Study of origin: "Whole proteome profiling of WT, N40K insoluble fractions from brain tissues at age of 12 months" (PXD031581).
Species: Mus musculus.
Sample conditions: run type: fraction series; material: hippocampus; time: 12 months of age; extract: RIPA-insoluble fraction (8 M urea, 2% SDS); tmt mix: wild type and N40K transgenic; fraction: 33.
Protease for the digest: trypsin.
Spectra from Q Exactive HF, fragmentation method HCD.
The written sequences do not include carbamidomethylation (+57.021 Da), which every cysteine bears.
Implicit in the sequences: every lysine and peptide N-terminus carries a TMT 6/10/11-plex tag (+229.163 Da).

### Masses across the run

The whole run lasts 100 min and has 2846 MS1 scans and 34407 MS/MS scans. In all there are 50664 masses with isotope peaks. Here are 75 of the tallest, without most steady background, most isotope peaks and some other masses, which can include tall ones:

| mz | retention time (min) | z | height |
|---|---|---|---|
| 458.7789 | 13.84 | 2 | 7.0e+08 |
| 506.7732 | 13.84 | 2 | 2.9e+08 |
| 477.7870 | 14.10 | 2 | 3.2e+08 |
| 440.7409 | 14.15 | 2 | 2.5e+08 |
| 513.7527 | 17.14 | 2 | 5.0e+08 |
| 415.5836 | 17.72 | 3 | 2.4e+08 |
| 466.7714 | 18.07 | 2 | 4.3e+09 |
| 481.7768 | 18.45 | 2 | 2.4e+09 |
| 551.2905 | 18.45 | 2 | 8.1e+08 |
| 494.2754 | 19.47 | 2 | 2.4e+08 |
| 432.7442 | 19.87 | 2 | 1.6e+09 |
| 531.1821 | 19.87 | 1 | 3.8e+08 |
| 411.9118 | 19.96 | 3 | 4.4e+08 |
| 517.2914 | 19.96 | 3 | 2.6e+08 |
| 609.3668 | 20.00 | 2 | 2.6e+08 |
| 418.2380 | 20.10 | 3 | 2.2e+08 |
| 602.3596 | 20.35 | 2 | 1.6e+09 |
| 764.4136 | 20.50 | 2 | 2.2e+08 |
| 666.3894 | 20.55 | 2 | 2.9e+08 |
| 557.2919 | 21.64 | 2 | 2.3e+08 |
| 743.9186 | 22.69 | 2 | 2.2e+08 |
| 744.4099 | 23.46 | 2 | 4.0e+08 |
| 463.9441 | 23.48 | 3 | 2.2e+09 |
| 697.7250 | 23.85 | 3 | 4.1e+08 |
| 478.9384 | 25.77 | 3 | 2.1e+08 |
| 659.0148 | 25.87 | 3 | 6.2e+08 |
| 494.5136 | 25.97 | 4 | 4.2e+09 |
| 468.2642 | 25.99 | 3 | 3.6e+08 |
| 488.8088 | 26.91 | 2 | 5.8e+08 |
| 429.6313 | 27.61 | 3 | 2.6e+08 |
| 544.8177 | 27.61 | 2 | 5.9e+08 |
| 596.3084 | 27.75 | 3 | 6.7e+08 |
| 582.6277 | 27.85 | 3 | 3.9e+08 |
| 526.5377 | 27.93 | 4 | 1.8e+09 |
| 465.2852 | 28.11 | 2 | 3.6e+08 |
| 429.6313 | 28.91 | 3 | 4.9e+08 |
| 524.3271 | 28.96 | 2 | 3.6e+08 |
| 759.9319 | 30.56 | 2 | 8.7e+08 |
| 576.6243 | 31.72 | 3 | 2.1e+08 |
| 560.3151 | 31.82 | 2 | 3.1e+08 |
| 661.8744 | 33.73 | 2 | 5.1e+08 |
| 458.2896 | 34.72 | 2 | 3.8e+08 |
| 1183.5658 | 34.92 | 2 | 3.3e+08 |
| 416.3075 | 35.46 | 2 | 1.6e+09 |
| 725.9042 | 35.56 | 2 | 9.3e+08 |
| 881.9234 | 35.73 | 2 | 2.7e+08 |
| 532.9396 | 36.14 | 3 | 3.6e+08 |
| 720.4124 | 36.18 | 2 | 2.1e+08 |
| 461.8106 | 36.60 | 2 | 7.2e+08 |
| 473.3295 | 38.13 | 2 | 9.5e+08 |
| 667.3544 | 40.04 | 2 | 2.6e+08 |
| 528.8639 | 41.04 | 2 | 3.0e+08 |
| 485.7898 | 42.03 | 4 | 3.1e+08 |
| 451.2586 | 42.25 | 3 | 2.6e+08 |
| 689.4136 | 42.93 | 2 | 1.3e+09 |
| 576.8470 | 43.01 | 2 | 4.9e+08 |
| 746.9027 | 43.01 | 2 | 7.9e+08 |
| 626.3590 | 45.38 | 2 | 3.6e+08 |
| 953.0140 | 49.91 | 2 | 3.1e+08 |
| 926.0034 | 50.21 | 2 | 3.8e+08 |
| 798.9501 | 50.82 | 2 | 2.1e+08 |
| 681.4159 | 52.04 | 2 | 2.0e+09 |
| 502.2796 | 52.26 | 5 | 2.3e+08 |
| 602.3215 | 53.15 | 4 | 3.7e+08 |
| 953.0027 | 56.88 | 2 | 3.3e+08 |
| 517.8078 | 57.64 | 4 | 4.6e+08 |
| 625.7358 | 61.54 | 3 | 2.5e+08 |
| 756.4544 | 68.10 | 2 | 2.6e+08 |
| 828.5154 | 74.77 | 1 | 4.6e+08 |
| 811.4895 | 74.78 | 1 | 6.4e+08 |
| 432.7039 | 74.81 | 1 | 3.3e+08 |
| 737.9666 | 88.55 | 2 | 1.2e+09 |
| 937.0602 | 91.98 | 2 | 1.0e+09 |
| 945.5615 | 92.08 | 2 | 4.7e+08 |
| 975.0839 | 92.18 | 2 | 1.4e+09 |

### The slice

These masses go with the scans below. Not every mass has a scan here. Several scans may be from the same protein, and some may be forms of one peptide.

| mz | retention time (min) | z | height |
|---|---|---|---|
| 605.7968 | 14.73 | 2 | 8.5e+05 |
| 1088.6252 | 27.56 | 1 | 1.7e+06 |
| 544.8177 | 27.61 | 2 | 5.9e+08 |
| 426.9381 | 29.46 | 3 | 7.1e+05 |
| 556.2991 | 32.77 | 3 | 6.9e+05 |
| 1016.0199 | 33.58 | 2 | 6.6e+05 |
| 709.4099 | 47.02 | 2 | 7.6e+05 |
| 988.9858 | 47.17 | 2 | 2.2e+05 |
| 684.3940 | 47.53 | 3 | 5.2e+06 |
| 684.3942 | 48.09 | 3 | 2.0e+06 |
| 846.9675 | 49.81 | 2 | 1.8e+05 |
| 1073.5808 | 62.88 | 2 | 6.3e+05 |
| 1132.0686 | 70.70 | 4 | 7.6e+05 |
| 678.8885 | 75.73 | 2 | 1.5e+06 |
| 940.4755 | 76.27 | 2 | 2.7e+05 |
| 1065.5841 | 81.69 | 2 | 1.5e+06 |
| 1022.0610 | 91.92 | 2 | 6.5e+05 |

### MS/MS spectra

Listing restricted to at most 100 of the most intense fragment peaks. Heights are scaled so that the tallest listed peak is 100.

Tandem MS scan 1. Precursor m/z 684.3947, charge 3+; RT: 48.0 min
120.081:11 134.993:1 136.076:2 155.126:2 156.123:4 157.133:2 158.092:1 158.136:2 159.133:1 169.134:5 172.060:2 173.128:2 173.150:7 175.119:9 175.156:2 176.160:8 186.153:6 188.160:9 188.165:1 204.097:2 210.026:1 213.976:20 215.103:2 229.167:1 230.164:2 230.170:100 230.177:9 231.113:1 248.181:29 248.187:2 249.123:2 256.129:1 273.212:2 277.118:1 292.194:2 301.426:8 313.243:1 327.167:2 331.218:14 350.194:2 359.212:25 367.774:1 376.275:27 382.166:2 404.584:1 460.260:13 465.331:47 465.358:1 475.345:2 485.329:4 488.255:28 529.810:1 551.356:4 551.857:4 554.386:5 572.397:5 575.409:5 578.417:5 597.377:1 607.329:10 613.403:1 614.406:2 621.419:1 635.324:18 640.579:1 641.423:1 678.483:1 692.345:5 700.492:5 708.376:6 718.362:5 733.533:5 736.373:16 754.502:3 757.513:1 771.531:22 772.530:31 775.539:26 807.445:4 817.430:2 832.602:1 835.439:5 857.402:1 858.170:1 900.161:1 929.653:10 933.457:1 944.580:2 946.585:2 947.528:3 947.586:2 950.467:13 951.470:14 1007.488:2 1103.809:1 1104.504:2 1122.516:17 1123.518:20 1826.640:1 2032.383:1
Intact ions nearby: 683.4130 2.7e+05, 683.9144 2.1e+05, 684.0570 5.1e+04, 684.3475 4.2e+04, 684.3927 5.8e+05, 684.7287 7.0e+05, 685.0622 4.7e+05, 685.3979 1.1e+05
Top hit: EEFTVN[Deamidated]GDPVKK (99%)
Protein: Glutamate receptor ionotropic, NMDA 1 (Grin1, P35438)
Matched peaks:
120.081  F immonium
230.170  cleaved tag
331.218  a1
359.212  b1
376.275  y1
460.260  a2
465.331  y4++
488.255  b2
551.356  y6++
551.857  y6++ isotope
554.386  PVK internal
607.329  a3
635.324  b3
708.376  a4
718.362  b4-H2O
733.533  y2
736.373  b4
807.445  a5
817.430  b5-H2O
832.602  y3
835.439  b5
929.653  y4
950.467  b6
951.470  b6 isotope
1007.488  b7
1104.504  b8-H2O
1122.516  b8
1123.518  b8 isotope

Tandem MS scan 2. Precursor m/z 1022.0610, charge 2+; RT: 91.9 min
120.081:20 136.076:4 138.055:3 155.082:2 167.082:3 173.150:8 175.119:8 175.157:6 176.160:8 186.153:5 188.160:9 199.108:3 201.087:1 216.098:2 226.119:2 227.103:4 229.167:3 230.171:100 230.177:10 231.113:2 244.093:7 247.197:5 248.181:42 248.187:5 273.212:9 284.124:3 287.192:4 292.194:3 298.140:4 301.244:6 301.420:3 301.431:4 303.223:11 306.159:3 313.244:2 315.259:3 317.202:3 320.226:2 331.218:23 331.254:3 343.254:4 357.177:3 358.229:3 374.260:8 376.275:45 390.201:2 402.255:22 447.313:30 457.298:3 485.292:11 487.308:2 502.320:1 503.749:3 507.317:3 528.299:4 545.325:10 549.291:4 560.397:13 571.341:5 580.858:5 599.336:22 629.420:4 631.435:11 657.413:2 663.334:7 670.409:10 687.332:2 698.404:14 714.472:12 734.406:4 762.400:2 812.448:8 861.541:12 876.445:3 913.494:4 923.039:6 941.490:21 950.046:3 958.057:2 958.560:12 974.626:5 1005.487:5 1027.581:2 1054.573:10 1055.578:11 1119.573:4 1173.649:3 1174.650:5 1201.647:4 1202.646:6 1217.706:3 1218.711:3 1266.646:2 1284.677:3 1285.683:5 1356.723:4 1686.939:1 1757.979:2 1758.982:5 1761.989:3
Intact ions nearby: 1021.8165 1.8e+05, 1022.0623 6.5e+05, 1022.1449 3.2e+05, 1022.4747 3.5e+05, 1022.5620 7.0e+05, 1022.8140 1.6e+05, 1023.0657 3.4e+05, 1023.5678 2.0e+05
Top hit: TSMNVNEIFM[Oxidation]AIAK (99%)
Protein: Ras-related protein Rab-5A (Rab5a, Q9CQD1)
Matched peaks:
120.081  F immonium
230.171  cleaved tag
303.223  a1
331.218  b1
357.177  NEI internal
376.275  y1
390.201  EIF internal
447.313  y2
549.291  b3
560.397  y3
631.435  y4
663.334  b4
714.472  y5-CH4SO
734.406  a5
762.400  b5
861.541  y6-CH4SO
876.445  b6
974.626  y7-CH4SO
1005.487  b7
1217.706  y9-CH4SO
1218.711  y9-CH4SO isotope

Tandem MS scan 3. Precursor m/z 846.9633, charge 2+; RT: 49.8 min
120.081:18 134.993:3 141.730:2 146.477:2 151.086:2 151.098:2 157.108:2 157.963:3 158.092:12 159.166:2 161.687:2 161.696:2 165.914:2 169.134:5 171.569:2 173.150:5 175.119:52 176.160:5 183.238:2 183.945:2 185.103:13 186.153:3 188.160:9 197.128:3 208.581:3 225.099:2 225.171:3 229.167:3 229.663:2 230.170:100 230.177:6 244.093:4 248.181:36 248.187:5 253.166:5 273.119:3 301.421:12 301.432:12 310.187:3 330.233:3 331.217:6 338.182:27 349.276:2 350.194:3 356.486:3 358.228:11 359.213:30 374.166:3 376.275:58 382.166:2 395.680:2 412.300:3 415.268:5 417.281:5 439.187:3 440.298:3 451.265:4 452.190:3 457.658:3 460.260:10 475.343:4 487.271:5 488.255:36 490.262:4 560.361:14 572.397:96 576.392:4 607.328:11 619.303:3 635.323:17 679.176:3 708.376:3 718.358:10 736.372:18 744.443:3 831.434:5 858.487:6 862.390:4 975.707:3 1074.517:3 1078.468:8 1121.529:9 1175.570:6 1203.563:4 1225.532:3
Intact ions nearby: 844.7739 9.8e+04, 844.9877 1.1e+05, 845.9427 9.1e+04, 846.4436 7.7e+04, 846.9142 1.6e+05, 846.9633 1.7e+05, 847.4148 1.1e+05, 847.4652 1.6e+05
Relative to scan 1, this peptide measures about 358.25 Da lighter. Recurring here: that scan's b1, b2, b3, b4 and y1.
Top hit: EEFTVNGDPVK (99%)
Protein: Glutamate receptor ionotropic, NMDA 1 (Grin1, P35438)
Matched peaks:
120.081  F immonium
169.134  PV-CO internal
197.128  PV internal
230.170  cleaved tag
331.217  a1
359.213  b1
376.275  y1
460.260  a2
475.343  y2
488.255  b2
572.397  y3
607.328  a3
635.323  b3
708.376  a4
718.358  b4-H2O
736.372  b4
744.443  y5
858.487  y6
1121.529  b8

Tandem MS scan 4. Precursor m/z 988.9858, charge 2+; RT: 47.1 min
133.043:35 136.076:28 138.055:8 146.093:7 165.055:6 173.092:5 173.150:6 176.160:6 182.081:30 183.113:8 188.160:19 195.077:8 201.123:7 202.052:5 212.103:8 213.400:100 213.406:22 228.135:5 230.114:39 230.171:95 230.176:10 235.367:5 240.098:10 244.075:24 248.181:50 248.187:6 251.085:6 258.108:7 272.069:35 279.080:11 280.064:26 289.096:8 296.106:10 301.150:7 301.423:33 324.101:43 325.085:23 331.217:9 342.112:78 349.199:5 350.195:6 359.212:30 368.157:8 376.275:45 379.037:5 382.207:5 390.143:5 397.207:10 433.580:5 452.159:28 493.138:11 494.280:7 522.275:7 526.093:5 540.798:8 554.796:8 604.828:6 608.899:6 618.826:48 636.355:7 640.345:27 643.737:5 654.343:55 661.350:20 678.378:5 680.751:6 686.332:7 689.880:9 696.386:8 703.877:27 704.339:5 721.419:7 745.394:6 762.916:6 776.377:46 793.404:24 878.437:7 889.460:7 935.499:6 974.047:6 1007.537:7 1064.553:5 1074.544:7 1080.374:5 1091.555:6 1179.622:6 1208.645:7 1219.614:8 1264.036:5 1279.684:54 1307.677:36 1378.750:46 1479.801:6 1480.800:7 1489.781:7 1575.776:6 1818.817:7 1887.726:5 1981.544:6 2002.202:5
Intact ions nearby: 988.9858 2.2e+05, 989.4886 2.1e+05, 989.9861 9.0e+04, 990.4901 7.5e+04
Top hit: EYRDLTTAGAVTQCY (99%)
Protein: Large ribosomal subunit protein eL20 (Rpl18a, P62717)
Matched peaks:
133.043  C(cam) immonium
136.076  Y immonium
182.081  y1
212.103  TAG-H2O internal
228.135  GAV internal
230.114  TAG internal
230.171  cleaved tag
301.150  TAGA internal
324.101  y2-H2O
331.217  a1
342.112  y2
359.212  b1
390.143  TQC internal
452.159  y3-H2O
494.280  a2
522.275  b2
554.796  b7++
618.826  b9++
654.343  b10++
661.350  b3-NH3
678.378  b3
703.877  b11++
745.394  b12-H2O++
776.377  b4-NH3
793.404  b4
889.460  b5-NH3
1007.537  b6
1091.555  b7-NH3
1179.622  b8
1219.614  b9-NH3
1279.684  a10
1307.677  b10
1489.781  b12-H2O

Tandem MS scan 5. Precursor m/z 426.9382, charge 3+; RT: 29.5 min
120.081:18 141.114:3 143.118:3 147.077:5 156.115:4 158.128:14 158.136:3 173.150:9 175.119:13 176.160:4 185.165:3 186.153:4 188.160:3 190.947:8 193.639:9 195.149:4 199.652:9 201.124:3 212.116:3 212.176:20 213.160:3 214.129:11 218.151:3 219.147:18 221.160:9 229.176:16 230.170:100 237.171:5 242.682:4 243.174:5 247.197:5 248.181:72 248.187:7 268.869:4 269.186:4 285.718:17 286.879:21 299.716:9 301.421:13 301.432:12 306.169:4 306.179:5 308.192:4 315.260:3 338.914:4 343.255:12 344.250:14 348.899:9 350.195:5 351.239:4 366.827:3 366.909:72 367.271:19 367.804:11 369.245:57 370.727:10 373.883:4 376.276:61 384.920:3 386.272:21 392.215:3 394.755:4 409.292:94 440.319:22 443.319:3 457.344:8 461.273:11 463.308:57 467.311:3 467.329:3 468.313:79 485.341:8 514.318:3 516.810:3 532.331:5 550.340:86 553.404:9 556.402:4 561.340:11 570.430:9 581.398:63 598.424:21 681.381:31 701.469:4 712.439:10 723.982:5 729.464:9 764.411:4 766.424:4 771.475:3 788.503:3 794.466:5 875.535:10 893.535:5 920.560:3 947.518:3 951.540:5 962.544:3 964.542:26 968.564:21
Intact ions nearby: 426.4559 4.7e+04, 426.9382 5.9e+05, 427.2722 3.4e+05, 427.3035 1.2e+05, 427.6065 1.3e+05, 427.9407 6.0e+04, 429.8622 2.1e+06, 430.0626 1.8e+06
Top hit: RVLMSSK (99%)
Protein: Glutamate receptor ionotropic, NMDA 1 (Grin1, P35438)
Matched peaks:
193.639  b1++
230.170  cleaved tag
243.174  b2++
299.716  b3++
376.276  y1
386.272  b1
457.344  a2
463.308  y2
467.329  b2-H2O
468.313  b2-NH3
485.341  b2
532.331  y3-H2O
550.340  y3
570.430  a3
581.398  b3-NH3
598.424  b3
681.381  y4
701.469  a4
712.439  b4-NH3
729.464  b4
794.466  y5
893.535  y6

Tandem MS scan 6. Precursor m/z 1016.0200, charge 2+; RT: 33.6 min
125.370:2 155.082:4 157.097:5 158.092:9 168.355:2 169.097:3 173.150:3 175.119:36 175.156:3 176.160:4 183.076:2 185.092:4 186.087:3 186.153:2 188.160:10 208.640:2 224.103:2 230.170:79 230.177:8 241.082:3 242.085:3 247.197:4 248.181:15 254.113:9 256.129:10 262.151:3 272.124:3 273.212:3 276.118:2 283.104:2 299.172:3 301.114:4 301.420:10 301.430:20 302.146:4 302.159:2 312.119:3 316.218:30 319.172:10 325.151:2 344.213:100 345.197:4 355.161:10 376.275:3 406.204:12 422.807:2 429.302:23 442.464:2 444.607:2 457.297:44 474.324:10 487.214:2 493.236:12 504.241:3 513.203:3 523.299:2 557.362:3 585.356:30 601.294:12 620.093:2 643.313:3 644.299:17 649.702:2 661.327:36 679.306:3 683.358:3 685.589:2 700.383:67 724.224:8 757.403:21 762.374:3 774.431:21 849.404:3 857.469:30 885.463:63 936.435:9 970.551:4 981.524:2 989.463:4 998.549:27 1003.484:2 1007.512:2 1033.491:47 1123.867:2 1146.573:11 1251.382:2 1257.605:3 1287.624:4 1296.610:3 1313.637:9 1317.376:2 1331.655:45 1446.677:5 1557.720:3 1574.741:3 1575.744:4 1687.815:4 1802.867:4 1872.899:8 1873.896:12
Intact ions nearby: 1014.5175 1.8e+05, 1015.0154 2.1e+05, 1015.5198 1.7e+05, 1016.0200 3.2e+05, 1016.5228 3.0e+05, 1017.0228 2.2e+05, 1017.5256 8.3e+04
Top hit: NLQN[Deamidated]GQLPSSTPASSGSR (99%)
Protein: Signal-induced proliferation-associated 1-like protein 3 (Sipa1l3, G3X9J0)
Matched peaks:
157.097  PS-CO internal
158.092  y1-NH3
169.097  PA internal
175.119  y1
185.092  PS internal
186.087  GQ internal
230.170  cleaved tag
254.113  PSS-H2O internal
256.129  PAS internal
262.151  y2
272.124  PSS internal
276.118  SST internal
299.172  GQL internal
301.114  QN[Deamidated]G internal
302.146  y3-NH3
316.218  a1
319.172  y3
344.213  b1
406.204  y4
429.302  a2
457.297  b2
487.214  PASSGS internal
493.236  y5
557.362  a3
585.356  b3
643.313  y7-H2O
644.299  y7-NH3
661.327  y7
683.358  b4-NH3
700.383  b4
757.403  b5
762.374  y8
849.404  y9
857.469  a6
885.463  b6
936.435  y10
970.551  a7
981.524  b7-NH3
998.549  b7
1007.512  p-NH3++
1033.491  y11
1146.573  y12
1257.605  y13-NH3
1313.637  y14-H2O
1331.655  y14
1446.677  y15
1557.720  y16-NH3
1574.741  y16
1575.744  y16 isotope
1687.815  y17

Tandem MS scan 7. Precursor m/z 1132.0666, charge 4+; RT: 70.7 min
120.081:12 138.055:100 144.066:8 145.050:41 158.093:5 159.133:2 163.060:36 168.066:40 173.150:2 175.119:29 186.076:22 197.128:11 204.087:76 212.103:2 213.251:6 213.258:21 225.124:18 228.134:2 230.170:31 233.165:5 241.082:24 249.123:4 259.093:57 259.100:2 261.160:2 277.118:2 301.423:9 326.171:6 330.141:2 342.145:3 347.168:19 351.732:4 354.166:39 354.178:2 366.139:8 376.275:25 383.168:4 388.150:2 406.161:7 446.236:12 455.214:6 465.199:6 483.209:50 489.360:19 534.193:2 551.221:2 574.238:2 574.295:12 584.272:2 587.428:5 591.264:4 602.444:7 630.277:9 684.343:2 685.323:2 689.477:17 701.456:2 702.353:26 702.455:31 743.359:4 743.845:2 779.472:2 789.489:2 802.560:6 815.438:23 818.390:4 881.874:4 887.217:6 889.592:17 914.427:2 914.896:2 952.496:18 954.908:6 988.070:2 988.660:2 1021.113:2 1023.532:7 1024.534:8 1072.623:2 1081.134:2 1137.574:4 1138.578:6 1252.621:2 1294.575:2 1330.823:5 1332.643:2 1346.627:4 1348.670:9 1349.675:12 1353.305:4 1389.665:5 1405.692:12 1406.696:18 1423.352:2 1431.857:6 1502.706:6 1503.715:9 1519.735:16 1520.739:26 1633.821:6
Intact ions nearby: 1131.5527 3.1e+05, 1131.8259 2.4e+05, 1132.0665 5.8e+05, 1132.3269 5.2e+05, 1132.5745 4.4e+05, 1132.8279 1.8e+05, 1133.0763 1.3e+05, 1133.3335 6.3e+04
Top hit: KDSPWKQN[Glycan:HexNAc2Hex9]VSLSILK with an M+1 precursor (90%)
Protein: Glutamate receptor ionotropic, NMDA 1 (Grin1, P35438)
Matched peaks:
138.055  HexNAc fragment oxonium
144.066  HexNAc fragment oxonium
168.066  HexNAc-2H2O oxonium
186.076  HexNAc-H2O oxonium
204.087  HexNAc oxonium
230.170  cleaved tag
351.732  b2++
366.139  HexHexNAc oxonium
376.275  y1
489.360  y2
587.428  b1
602.444  y3
689.477  y4
702.455  b2
779.472  b7++
789.489  b3
802.560  y5
887.217  Y0+++
889.592  y6
954.908  Y1+++
988.660  y7
1072.623  b5
1431.857  Y1++

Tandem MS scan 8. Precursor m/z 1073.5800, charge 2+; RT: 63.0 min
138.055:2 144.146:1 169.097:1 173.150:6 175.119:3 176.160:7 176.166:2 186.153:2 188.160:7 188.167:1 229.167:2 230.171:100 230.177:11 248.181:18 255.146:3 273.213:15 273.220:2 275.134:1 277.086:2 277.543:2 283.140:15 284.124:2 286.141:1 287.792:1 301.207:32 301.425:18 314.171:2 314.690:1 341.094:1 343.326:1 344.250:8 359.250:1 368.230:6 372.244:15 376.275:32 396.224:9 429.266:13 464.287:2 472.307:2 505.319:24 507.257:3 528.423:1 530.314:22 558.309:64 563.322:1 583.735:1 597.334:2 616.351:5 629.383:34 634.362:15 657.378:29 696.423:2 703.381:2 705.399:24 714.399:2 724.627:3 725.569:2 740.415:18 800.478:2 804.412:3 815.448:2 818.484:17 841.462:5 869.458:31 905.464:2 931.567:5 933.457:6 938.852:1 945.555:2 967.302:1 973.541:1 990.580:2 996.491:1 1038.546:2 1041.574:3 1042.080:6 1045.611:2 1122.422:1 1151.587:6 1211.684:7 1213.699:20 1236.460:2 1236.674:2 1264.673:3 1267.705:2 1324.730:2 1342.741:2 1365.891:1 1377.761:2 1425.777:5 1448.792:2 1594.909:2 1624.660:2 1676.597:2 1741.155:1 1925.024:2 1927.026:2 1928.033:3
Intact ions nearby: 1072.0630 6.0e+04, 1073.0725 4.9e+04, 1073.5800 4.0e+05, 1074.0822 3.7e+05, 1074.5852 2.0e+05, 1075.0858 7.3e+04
Top hit: AAGEVM[Oxidation]EPANLLAEEK (99%)
Protein: V-type proton ATPase subunit D (Atp6v1d, P57746)
Matched peaks:
169.097  PA internal
230.171  cleaved tag
273.213  a1
277.086  M[Oxidation]E internal
283.140  PAN internal
286.141  GEV internal
301.207  b1
314.171  LAE internal
344.250  a2
359.250  y1-NH3
372.244  b2
376.275  y1
396.224  PANL internal
429.266  b3
505.319  y2
530.314  a4
558.309  b4
616.351  y3-H2O
629.383  a5
634.362  y3
657.378  b5
705.399  y4
740.415  b6-CH4SO
800.478  y5-H2O
804.412  b6
818.484  y5
869.458  b7-CH4SO
905.464  a7
931.567  y6
933.457  b7
1041.574  p-CH4SO++
1042.080  p-CH4SO++ isotope
1045.611  y7
1151.587  b10-CH4SO
1213.699  y9
1264.673  b11-CH4SO
1324.730  y10-H2O
1342.741  y10
1377.761  b12-CH4SO
1425.777  y11-CH4SO
1448.792  b13-CH4SO

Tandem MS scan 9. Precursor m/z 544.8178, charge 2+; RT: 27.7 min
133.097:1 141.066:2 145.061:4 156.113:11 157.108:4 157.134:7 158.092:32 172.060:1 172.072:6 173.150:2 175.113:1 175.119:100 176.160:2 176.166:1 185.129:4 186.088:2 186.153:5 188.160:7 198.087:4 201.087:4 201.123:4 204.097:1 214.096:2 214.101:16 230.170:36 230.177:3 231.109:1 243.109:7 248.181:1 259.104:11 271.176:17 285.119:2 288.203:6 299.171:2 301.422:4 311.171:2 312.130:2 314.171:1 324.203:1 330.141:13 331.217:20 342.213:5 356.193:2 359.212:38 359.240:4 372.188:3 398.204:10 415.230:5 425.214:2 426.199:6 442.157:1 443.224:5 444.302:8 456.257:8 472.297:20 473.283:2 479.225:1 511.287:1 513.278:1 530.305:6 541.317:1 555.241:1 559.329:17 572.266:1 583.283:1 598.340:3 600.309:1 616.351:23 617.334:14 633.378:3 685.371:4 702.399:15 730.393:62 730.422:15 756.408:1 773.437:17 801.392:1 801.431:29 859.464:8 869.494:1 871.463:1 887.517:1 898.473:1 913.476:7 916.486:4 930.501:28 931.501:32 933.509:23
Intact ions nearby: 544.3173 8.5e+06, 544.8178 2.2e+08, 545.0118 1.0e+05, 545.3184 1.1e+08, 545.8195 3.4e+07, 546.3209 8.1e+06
Top hit: EISGNALR (99%)
Protein: Glutamate receptor ionotropic, NMDA 1 (Grin1, P35438)
Matched peaks:
145.061  SG internal
157.108  y1-H2O
157.134  AL-CO internal
158.092  y1-NH3
172.072  GN internal
175.119  y1
185.129  AL internal
186.088  NA internal
201.123  IS internal
230.170  cleaved tag
243.109  GNA internal
259.104  SGN internal
271.176  y2-NH3
288.203  y2
299.171  NAL internal
330.141  SGNA internal
331.217  a1
342.213  y3-NH3
356.193  GNAL internal
359.212  b1
359.240  y3
372.188  ISGN internal
444.302  a2
456.257  y4-NH3
472.297  b2
473.283  y4
513.278  y5-NH3
530.305  y5
541.317  b3-H2O
559.329  b3
598.340  b4-H2O
600.309  y6-NH3
616.351  b4
617.334  y6
702.399  a5
730.393  b5
730.422  y7
773.437  a6
801.431  b6

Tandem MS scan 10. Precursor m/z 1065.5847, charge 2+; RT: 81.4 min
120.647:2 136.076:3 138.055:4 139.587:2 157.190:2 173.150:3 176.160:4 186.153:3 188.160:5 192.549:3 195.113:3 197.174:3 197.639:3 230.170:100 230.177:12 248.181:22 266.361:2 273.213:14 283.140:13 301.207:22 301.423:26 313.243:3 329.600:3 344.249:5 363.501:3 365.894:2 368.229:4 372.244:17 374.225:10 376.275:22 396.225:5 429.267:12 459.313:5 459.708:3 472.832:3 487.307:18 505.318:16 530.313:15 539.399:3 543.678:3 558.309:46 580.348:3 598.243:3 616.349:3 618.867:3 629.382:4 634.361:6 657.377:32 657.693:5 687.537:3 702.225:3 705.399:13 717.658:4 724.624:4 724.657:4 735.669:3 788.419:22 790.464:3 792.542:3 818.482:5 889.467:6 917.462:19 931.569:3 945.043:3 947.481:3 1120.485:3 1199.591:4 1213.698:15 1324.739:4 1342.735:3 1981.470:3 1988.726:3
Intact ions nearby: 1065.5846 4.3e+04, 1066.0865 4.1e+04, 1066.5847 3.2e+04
Compared with scan 8, this peptide measures about 15.99 Da lighter. The peaks in common include that scan's y1, y2, y3, y4, y5, y6, y9 and y10. Moved by the same mass: scan 8's b6 to 788.419, b7 to 917.462.
Top hit: AAGEVMEPANLLAEEK (99%)
Protein: V-type proton ATPase subunit D (Atp6v1d, P57746)
Matched peaks:
230.170  cleaved tag
273.213  a1
283.140  PAN internal
301.207  b1
344.249  a2
372.244  b2
376.275  y1
396.225  PANL internal
429.267  b3
487.307  y2-H2O
505.318  y2
530.313  a4
558.309  b4
580.348  PANLLA internal
616.349  y3-H2O
629.382  a5
634.361  y3
657.377  b5
705.399  y4
788.419  b6
818.482  y5
889.467  a7
917.462  b7
931.569  y6
1199.591  b10
1213.698  y9
1324.739  y10-H2O
1342.735  y10

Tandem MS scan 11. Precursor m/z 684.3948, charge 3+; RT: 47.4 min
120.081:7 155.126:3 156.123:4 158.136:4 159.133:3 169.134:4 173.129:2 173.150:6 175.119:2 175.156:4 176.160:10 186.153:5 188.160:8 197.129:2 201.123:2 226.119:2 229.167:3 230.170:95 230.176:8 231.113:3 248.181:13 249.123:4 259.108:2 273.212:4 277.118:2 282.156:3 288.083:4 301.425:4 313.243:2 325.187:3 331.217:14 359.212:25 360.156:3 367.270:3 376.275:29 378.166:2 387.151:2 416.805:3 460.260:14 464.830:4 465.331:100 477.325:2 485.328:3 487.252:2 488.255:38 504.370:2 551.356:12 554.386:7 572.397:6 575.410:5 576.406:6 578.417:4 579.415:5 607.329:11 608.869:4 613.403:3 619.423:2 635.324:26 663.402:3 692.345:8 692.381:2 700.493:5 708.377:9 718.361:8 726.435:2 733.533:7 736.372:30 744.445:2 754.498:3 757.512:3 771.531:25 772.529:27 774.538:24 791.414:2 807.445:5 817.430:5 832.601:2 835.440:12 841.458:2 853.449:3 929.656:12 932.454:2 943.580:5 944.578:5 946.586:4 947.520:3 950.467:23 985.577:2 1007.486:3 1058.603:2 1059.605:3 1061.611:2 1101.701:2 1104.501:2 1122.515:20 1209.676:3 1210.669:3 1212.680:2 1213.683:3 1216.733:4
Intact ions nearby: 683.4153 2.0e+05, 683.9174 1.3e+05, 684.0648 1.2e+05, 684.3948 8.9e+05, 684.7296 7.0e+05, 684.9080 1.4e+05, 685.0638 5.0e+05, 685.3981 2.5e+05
Same precursor as scan 1. The peaks in common include scan 1's b7, b8, y1, y2, y3, y4, y4++ and y6++.
Top hit: EEFTVN[Deamidated]GDPVKK (99%)
Protein: Glutamate receptor ionotropic, NMDA 1 (Grin1, P35438)
Matched peaks:
120.081  F immonium
169.134  PV-CO internal
173.129  TV-CO internal
197.129  PV internal
201.123  TV internal
230.170  cleaved tag
231.113  FT-H2O internal
249.123  FT internal
259.108  EF-H2O internal
277.118  EF internal
288.083  N[Deamidated]GD internal
331.217  a1
359.212  b1
360.156  EFT-H2O internal
367.270  y2++
376.275  y1
378.166  EFT internal
387.151  VN[Deamidated]GD internal
416.805  y3++
460.260  a2
465.331  y4++
488.255  b2
551.356  y6++
554.386  PVK internal
607.329  a3
608.869  y7++
635.324  b3
708.377  a4
718.361  b4-H2O
733.533  y2
736.372  b4
807.445  a5
817.430  b5-H2O
832.601  y3
835.440  b5
929.656  y4
932.454  b6-H2O
950.467  b6
1007.486  b7
1101.701  y6
1104.501  b8-H2O
1122.515  b8
1216.733  y7

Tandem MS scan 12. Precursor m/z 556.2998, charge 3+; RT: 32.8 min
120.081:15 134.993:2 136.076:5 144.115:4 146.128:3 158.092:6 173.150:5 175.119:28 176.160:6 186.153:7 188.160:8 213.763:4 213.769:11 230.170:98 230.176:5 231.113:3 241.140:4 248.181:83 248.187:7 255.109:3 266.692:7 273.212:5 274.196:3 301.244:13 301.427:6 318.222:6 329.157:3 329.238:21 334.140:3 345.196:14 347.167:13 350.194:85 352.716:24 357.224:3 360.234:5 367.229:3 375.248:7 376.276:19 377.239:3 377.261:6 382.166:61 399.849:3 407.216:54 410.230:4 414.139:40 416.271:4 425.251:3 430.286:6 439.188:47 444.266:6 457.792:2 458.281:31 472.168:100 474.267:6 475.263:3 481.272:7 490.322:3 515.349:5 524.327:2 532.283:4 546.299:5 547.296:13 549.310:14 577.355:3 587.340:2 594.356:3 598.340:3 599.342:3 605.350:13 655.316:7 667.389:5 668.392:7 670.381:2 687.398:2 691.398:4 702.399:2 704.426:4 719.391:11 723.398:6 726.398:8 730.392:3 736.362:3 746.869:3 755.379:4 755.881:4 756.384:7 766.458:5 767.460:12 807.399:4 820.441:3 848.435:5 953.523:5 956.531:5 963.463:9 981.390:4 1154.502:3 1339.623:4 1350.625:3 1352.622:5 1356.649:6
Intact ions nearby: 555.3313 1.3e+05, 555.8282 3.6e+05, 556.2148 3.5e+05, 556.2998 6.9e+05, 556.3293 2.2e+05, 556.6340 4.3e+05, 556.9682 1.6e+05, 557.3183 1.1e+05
Top hit: VEFNEDGDRK (99%)
Protein: Glutamate receptor ionotropic, NMDA 1 (Grin1, P35438)
Matched peaks:
120.081  F immonium
230.170  cleaved tag
266.692  y2++
301.244  a1
329.238  b1
352.716  y4++
376.276  y1
410.230  y5++
430.286  a2
458.281  b2
515.349  y2-NH3
577.355  a3
587.340  b3-H2O
605.350  b3
687.398  y4-NH3
691.398  a4
704.426  y4
719.391  b4
820.441  a5
848.435  b5
963.463  b6

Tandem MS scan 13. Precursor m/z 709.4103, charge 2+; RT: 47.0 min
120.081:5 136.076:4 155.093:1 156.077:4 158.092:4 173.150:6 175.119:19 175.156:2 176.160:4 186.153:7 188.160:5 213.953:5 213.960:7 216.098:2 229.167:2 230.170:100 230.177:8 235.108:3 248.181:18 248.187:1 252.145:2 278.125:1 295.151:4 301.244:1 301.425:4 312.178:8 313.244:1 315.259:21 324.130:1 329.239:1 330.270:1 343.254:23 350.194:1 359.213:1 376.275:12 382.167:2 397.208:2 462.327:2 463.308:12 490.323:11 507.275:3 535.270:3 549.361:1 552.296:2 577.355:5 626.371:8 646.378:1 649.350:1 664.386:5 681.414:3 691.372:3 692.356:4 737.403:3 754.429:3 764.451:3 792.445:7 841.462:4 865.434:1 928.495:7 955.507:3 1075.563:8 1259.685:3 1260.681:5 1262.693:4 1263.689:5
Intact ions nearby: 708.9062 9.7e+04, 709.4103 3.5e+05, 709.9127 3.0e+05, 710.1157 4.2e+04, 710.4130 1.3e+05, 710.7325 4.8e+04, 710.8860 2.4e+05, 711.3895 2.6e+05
Top hit: IFSSQYSK (99%)
Protein: C2 domain-containing protein 3 (C2cd3, Q52KB6)
Matched peaks:
120.081  F immonium
136.076  Y immonium
230.170  cleaved tag
315.259  a1
343.254  b1
376.275  y1
462.327  a2
463.308  y2
490.323  b2
549.361  a3
577.355  b3
626.371  y3
646.378  b4-H2O
664.386  b4
737.403  y4-NH3
754.429  y4
764.451  a5
792.445  b5
841.462  y5
928.495  y6
955.507  b6
1075.563  y7

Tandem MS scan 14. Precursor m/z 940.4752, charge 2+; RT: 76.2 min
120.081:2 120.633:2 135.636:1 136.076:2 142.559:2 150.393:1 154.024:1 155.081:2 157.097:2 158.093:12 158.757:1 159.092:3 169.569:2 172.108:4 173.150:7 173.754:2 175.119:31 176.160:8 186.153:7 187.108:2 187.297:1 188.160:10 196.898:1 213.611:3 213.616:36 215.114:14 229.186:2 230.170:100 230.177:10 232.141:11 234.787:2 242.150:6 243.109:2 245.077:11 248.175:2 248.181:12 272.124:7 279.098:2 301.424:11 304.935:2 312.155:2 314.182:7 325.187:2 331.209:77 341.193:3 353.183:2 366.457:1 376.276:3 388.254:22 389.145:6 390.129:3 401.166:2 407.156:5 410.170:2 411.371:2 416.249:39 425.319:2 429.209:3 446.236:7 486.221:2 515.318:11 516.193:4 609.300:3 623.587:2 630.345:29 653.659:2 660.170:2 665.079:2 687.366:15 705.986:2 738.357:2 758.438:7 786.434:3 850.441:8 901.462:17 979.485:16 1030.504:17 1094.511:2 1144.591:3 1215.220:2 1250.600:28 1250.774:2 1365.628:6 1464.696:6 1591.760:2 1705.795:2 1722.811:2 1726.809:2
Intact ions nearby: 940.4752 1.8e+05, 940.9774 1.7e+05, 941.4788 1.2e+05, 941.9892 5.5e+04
Top hit: WVDGVDEIQYDVGR (99%)
Protein: Syntaxin-16 (Stx16, Q8BVI5)
Matched peaks:
136.076  Y immonium
157.097  GV internal
158.093  y1-NH3
159.092  W immonium
175.119  y1
215.114  y2-NH3
230.170  cleaved tag
232.141  y2
242.150  IQ internal
245.077  DE internal
272.124  VDG internal
279.098  YD internal
314.182  y3-NH3
331.209  y3
388.254  a1
401.166  GVDE internal
407.156  QYD internal
416.249  b1
429.209  y4-NH3
446.236  y4
486.221  DEIQ internal
515.318  b2
609.300  y5
630.345  b3
687.366  b4
758.438  a5
786.434  b5
850.441  y7
901.462  b6
979.485  y8
1030.504  b7
1094.511  y9
1250.600  y11
1365.628  y12
1464.696  y13

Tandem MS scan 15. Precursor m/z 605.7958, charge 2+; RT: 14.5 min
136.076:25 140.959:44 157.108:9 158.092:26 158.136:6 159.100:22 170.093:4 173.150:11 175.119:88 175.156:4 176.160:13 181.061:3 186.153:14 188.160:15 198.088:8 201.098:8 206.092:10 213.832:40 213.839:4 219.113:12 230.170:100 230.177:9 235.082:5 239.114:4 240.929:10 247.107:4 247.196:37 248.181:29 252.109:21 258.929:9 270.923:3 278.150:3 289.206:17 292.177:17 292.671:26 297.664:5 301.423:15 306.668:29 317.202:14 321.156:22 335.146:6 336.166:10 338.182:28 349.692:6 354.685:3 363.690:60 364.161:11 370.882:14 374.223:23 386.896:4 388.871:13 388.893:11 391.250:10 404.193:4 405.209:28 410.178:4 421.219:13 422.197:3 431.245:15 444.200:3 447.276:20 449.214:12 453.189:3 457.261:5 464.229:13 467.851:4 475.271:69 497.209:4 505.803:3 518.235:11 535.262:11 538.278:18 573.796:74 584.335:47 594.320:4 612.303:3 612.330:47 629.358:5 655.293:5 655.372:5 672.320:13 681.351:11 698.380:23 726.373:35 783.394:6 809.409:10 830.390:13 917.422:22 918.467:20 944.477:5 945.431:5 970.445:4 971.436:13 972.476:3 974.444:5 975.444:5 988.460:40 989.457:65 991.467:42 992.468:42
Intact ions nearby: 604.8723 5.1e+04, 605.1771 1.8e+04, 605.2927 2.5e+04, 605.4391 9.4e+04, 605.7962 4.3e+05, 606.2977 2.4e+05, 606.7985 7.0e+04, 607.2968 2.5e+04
Top hit: SGTHNM[Oxidation]YR (99%)
Protein: Large ribosomal subunit protein eL20 (Rpl18a, P62717)
Matched peaks:
136.076  Y immonium
157.108  y1-H2O
158.092  y1-NH3
175.119  y1
230.170  cleaved tag
289.206  a1
297.664  b4-H2O++
306.668  b4++
317.202  b1
321.156  y2-NH3
338.182  y2
354.685  b5-H2O++
363.690  b5++
374.223  b2
410.178  y6-H2O++
421.219  y3-CH4SO
447.276  a3
457.261  b3-H2O
475.271  b3
535.262  y4-CH4SO
573.796  p-CH4SO++
584.335  a4
594.320  b4-H2O
612.330  b4
672.320  y5-CH4SO
698.380  a5
726.373  b5
809.409  b6-CH4SO
830.390  y7-CH4SO
972.476  b7-CH4SO

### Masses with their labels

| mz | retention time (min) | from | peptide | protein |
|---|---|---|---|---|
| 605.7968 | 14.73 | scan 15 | SGTHNM[Oxidation]YR | Rpl18a |
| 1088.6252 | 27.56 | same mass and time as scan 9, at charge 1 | EISGNALR | Grin1 |
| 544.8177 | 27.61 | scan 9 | EISGNALR | Grin1 |
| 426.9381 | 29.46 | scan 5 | RVLMSSK | Grin1 |
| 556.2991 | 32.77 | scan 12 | VEFNEDGDRK | Grin1 |
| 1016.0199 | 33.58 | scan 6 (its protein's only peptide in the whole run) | NLQN[Deamidated]GQLPSSTPASSGSR | Sipa1l3 (rests on one peptide) |
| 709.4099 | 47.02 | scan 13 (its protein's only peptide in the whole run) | IFSSQYSK | C2cd3 (rests on one peptide) |
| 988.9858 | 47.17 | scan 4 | EYRDLTTAGAVTQCY | Rpl18a |
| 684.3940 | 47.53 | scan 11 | EEFTVN[Deamidated]GDPVKK | Grin1 |
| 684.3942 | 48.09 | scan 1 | EEFTVN[Deamidated]GDPVKK | Grin1 |
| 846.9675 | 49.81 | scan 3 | EEFTVNGDPVK | Grin1 |
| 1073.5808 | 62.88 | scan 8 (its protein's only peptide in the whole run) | AAGEVM[Oxidation]EPANLLAEEK | Atp6v1d (rests on one peptide) |
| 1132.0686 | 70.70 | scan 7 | KDSPWKQN[Glycan:HexNAc2Hex9]VSLSILK with an M+1 precursor | Grin1 |
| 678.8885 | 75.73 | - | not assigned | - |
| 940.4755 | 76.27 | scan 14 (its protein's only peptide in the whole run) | WVDGVDEIQYDVGR | Stx16 (rests on one peptide) |
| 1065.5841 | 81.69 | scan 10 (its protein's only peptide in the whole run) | AAGEVMEPANLLAEEK | Atp6v1d (rests on one peptide) |
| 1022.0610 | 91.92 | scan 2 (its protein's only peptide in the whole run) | TSMNVNEIFM[Oxidation]AIAK | Rab5a (rests on one peptide) |

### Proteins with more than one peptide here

- Scans 1, 3, 5, 7, 9, 11 and 12: 6 peptides of Glutamate receptor ionotropic, NMDA 1 (Grin1, P35438). These scans cover residues 253-260, 323-329, 338-347, 422-433 and 764-778 of its 938 residues.
- Scans 4 and 15: 2 peptides of Large ribosomal subunit protein eL20 (Rpl18a, P62717). These scans cover residues 88-110 of its 176 residues.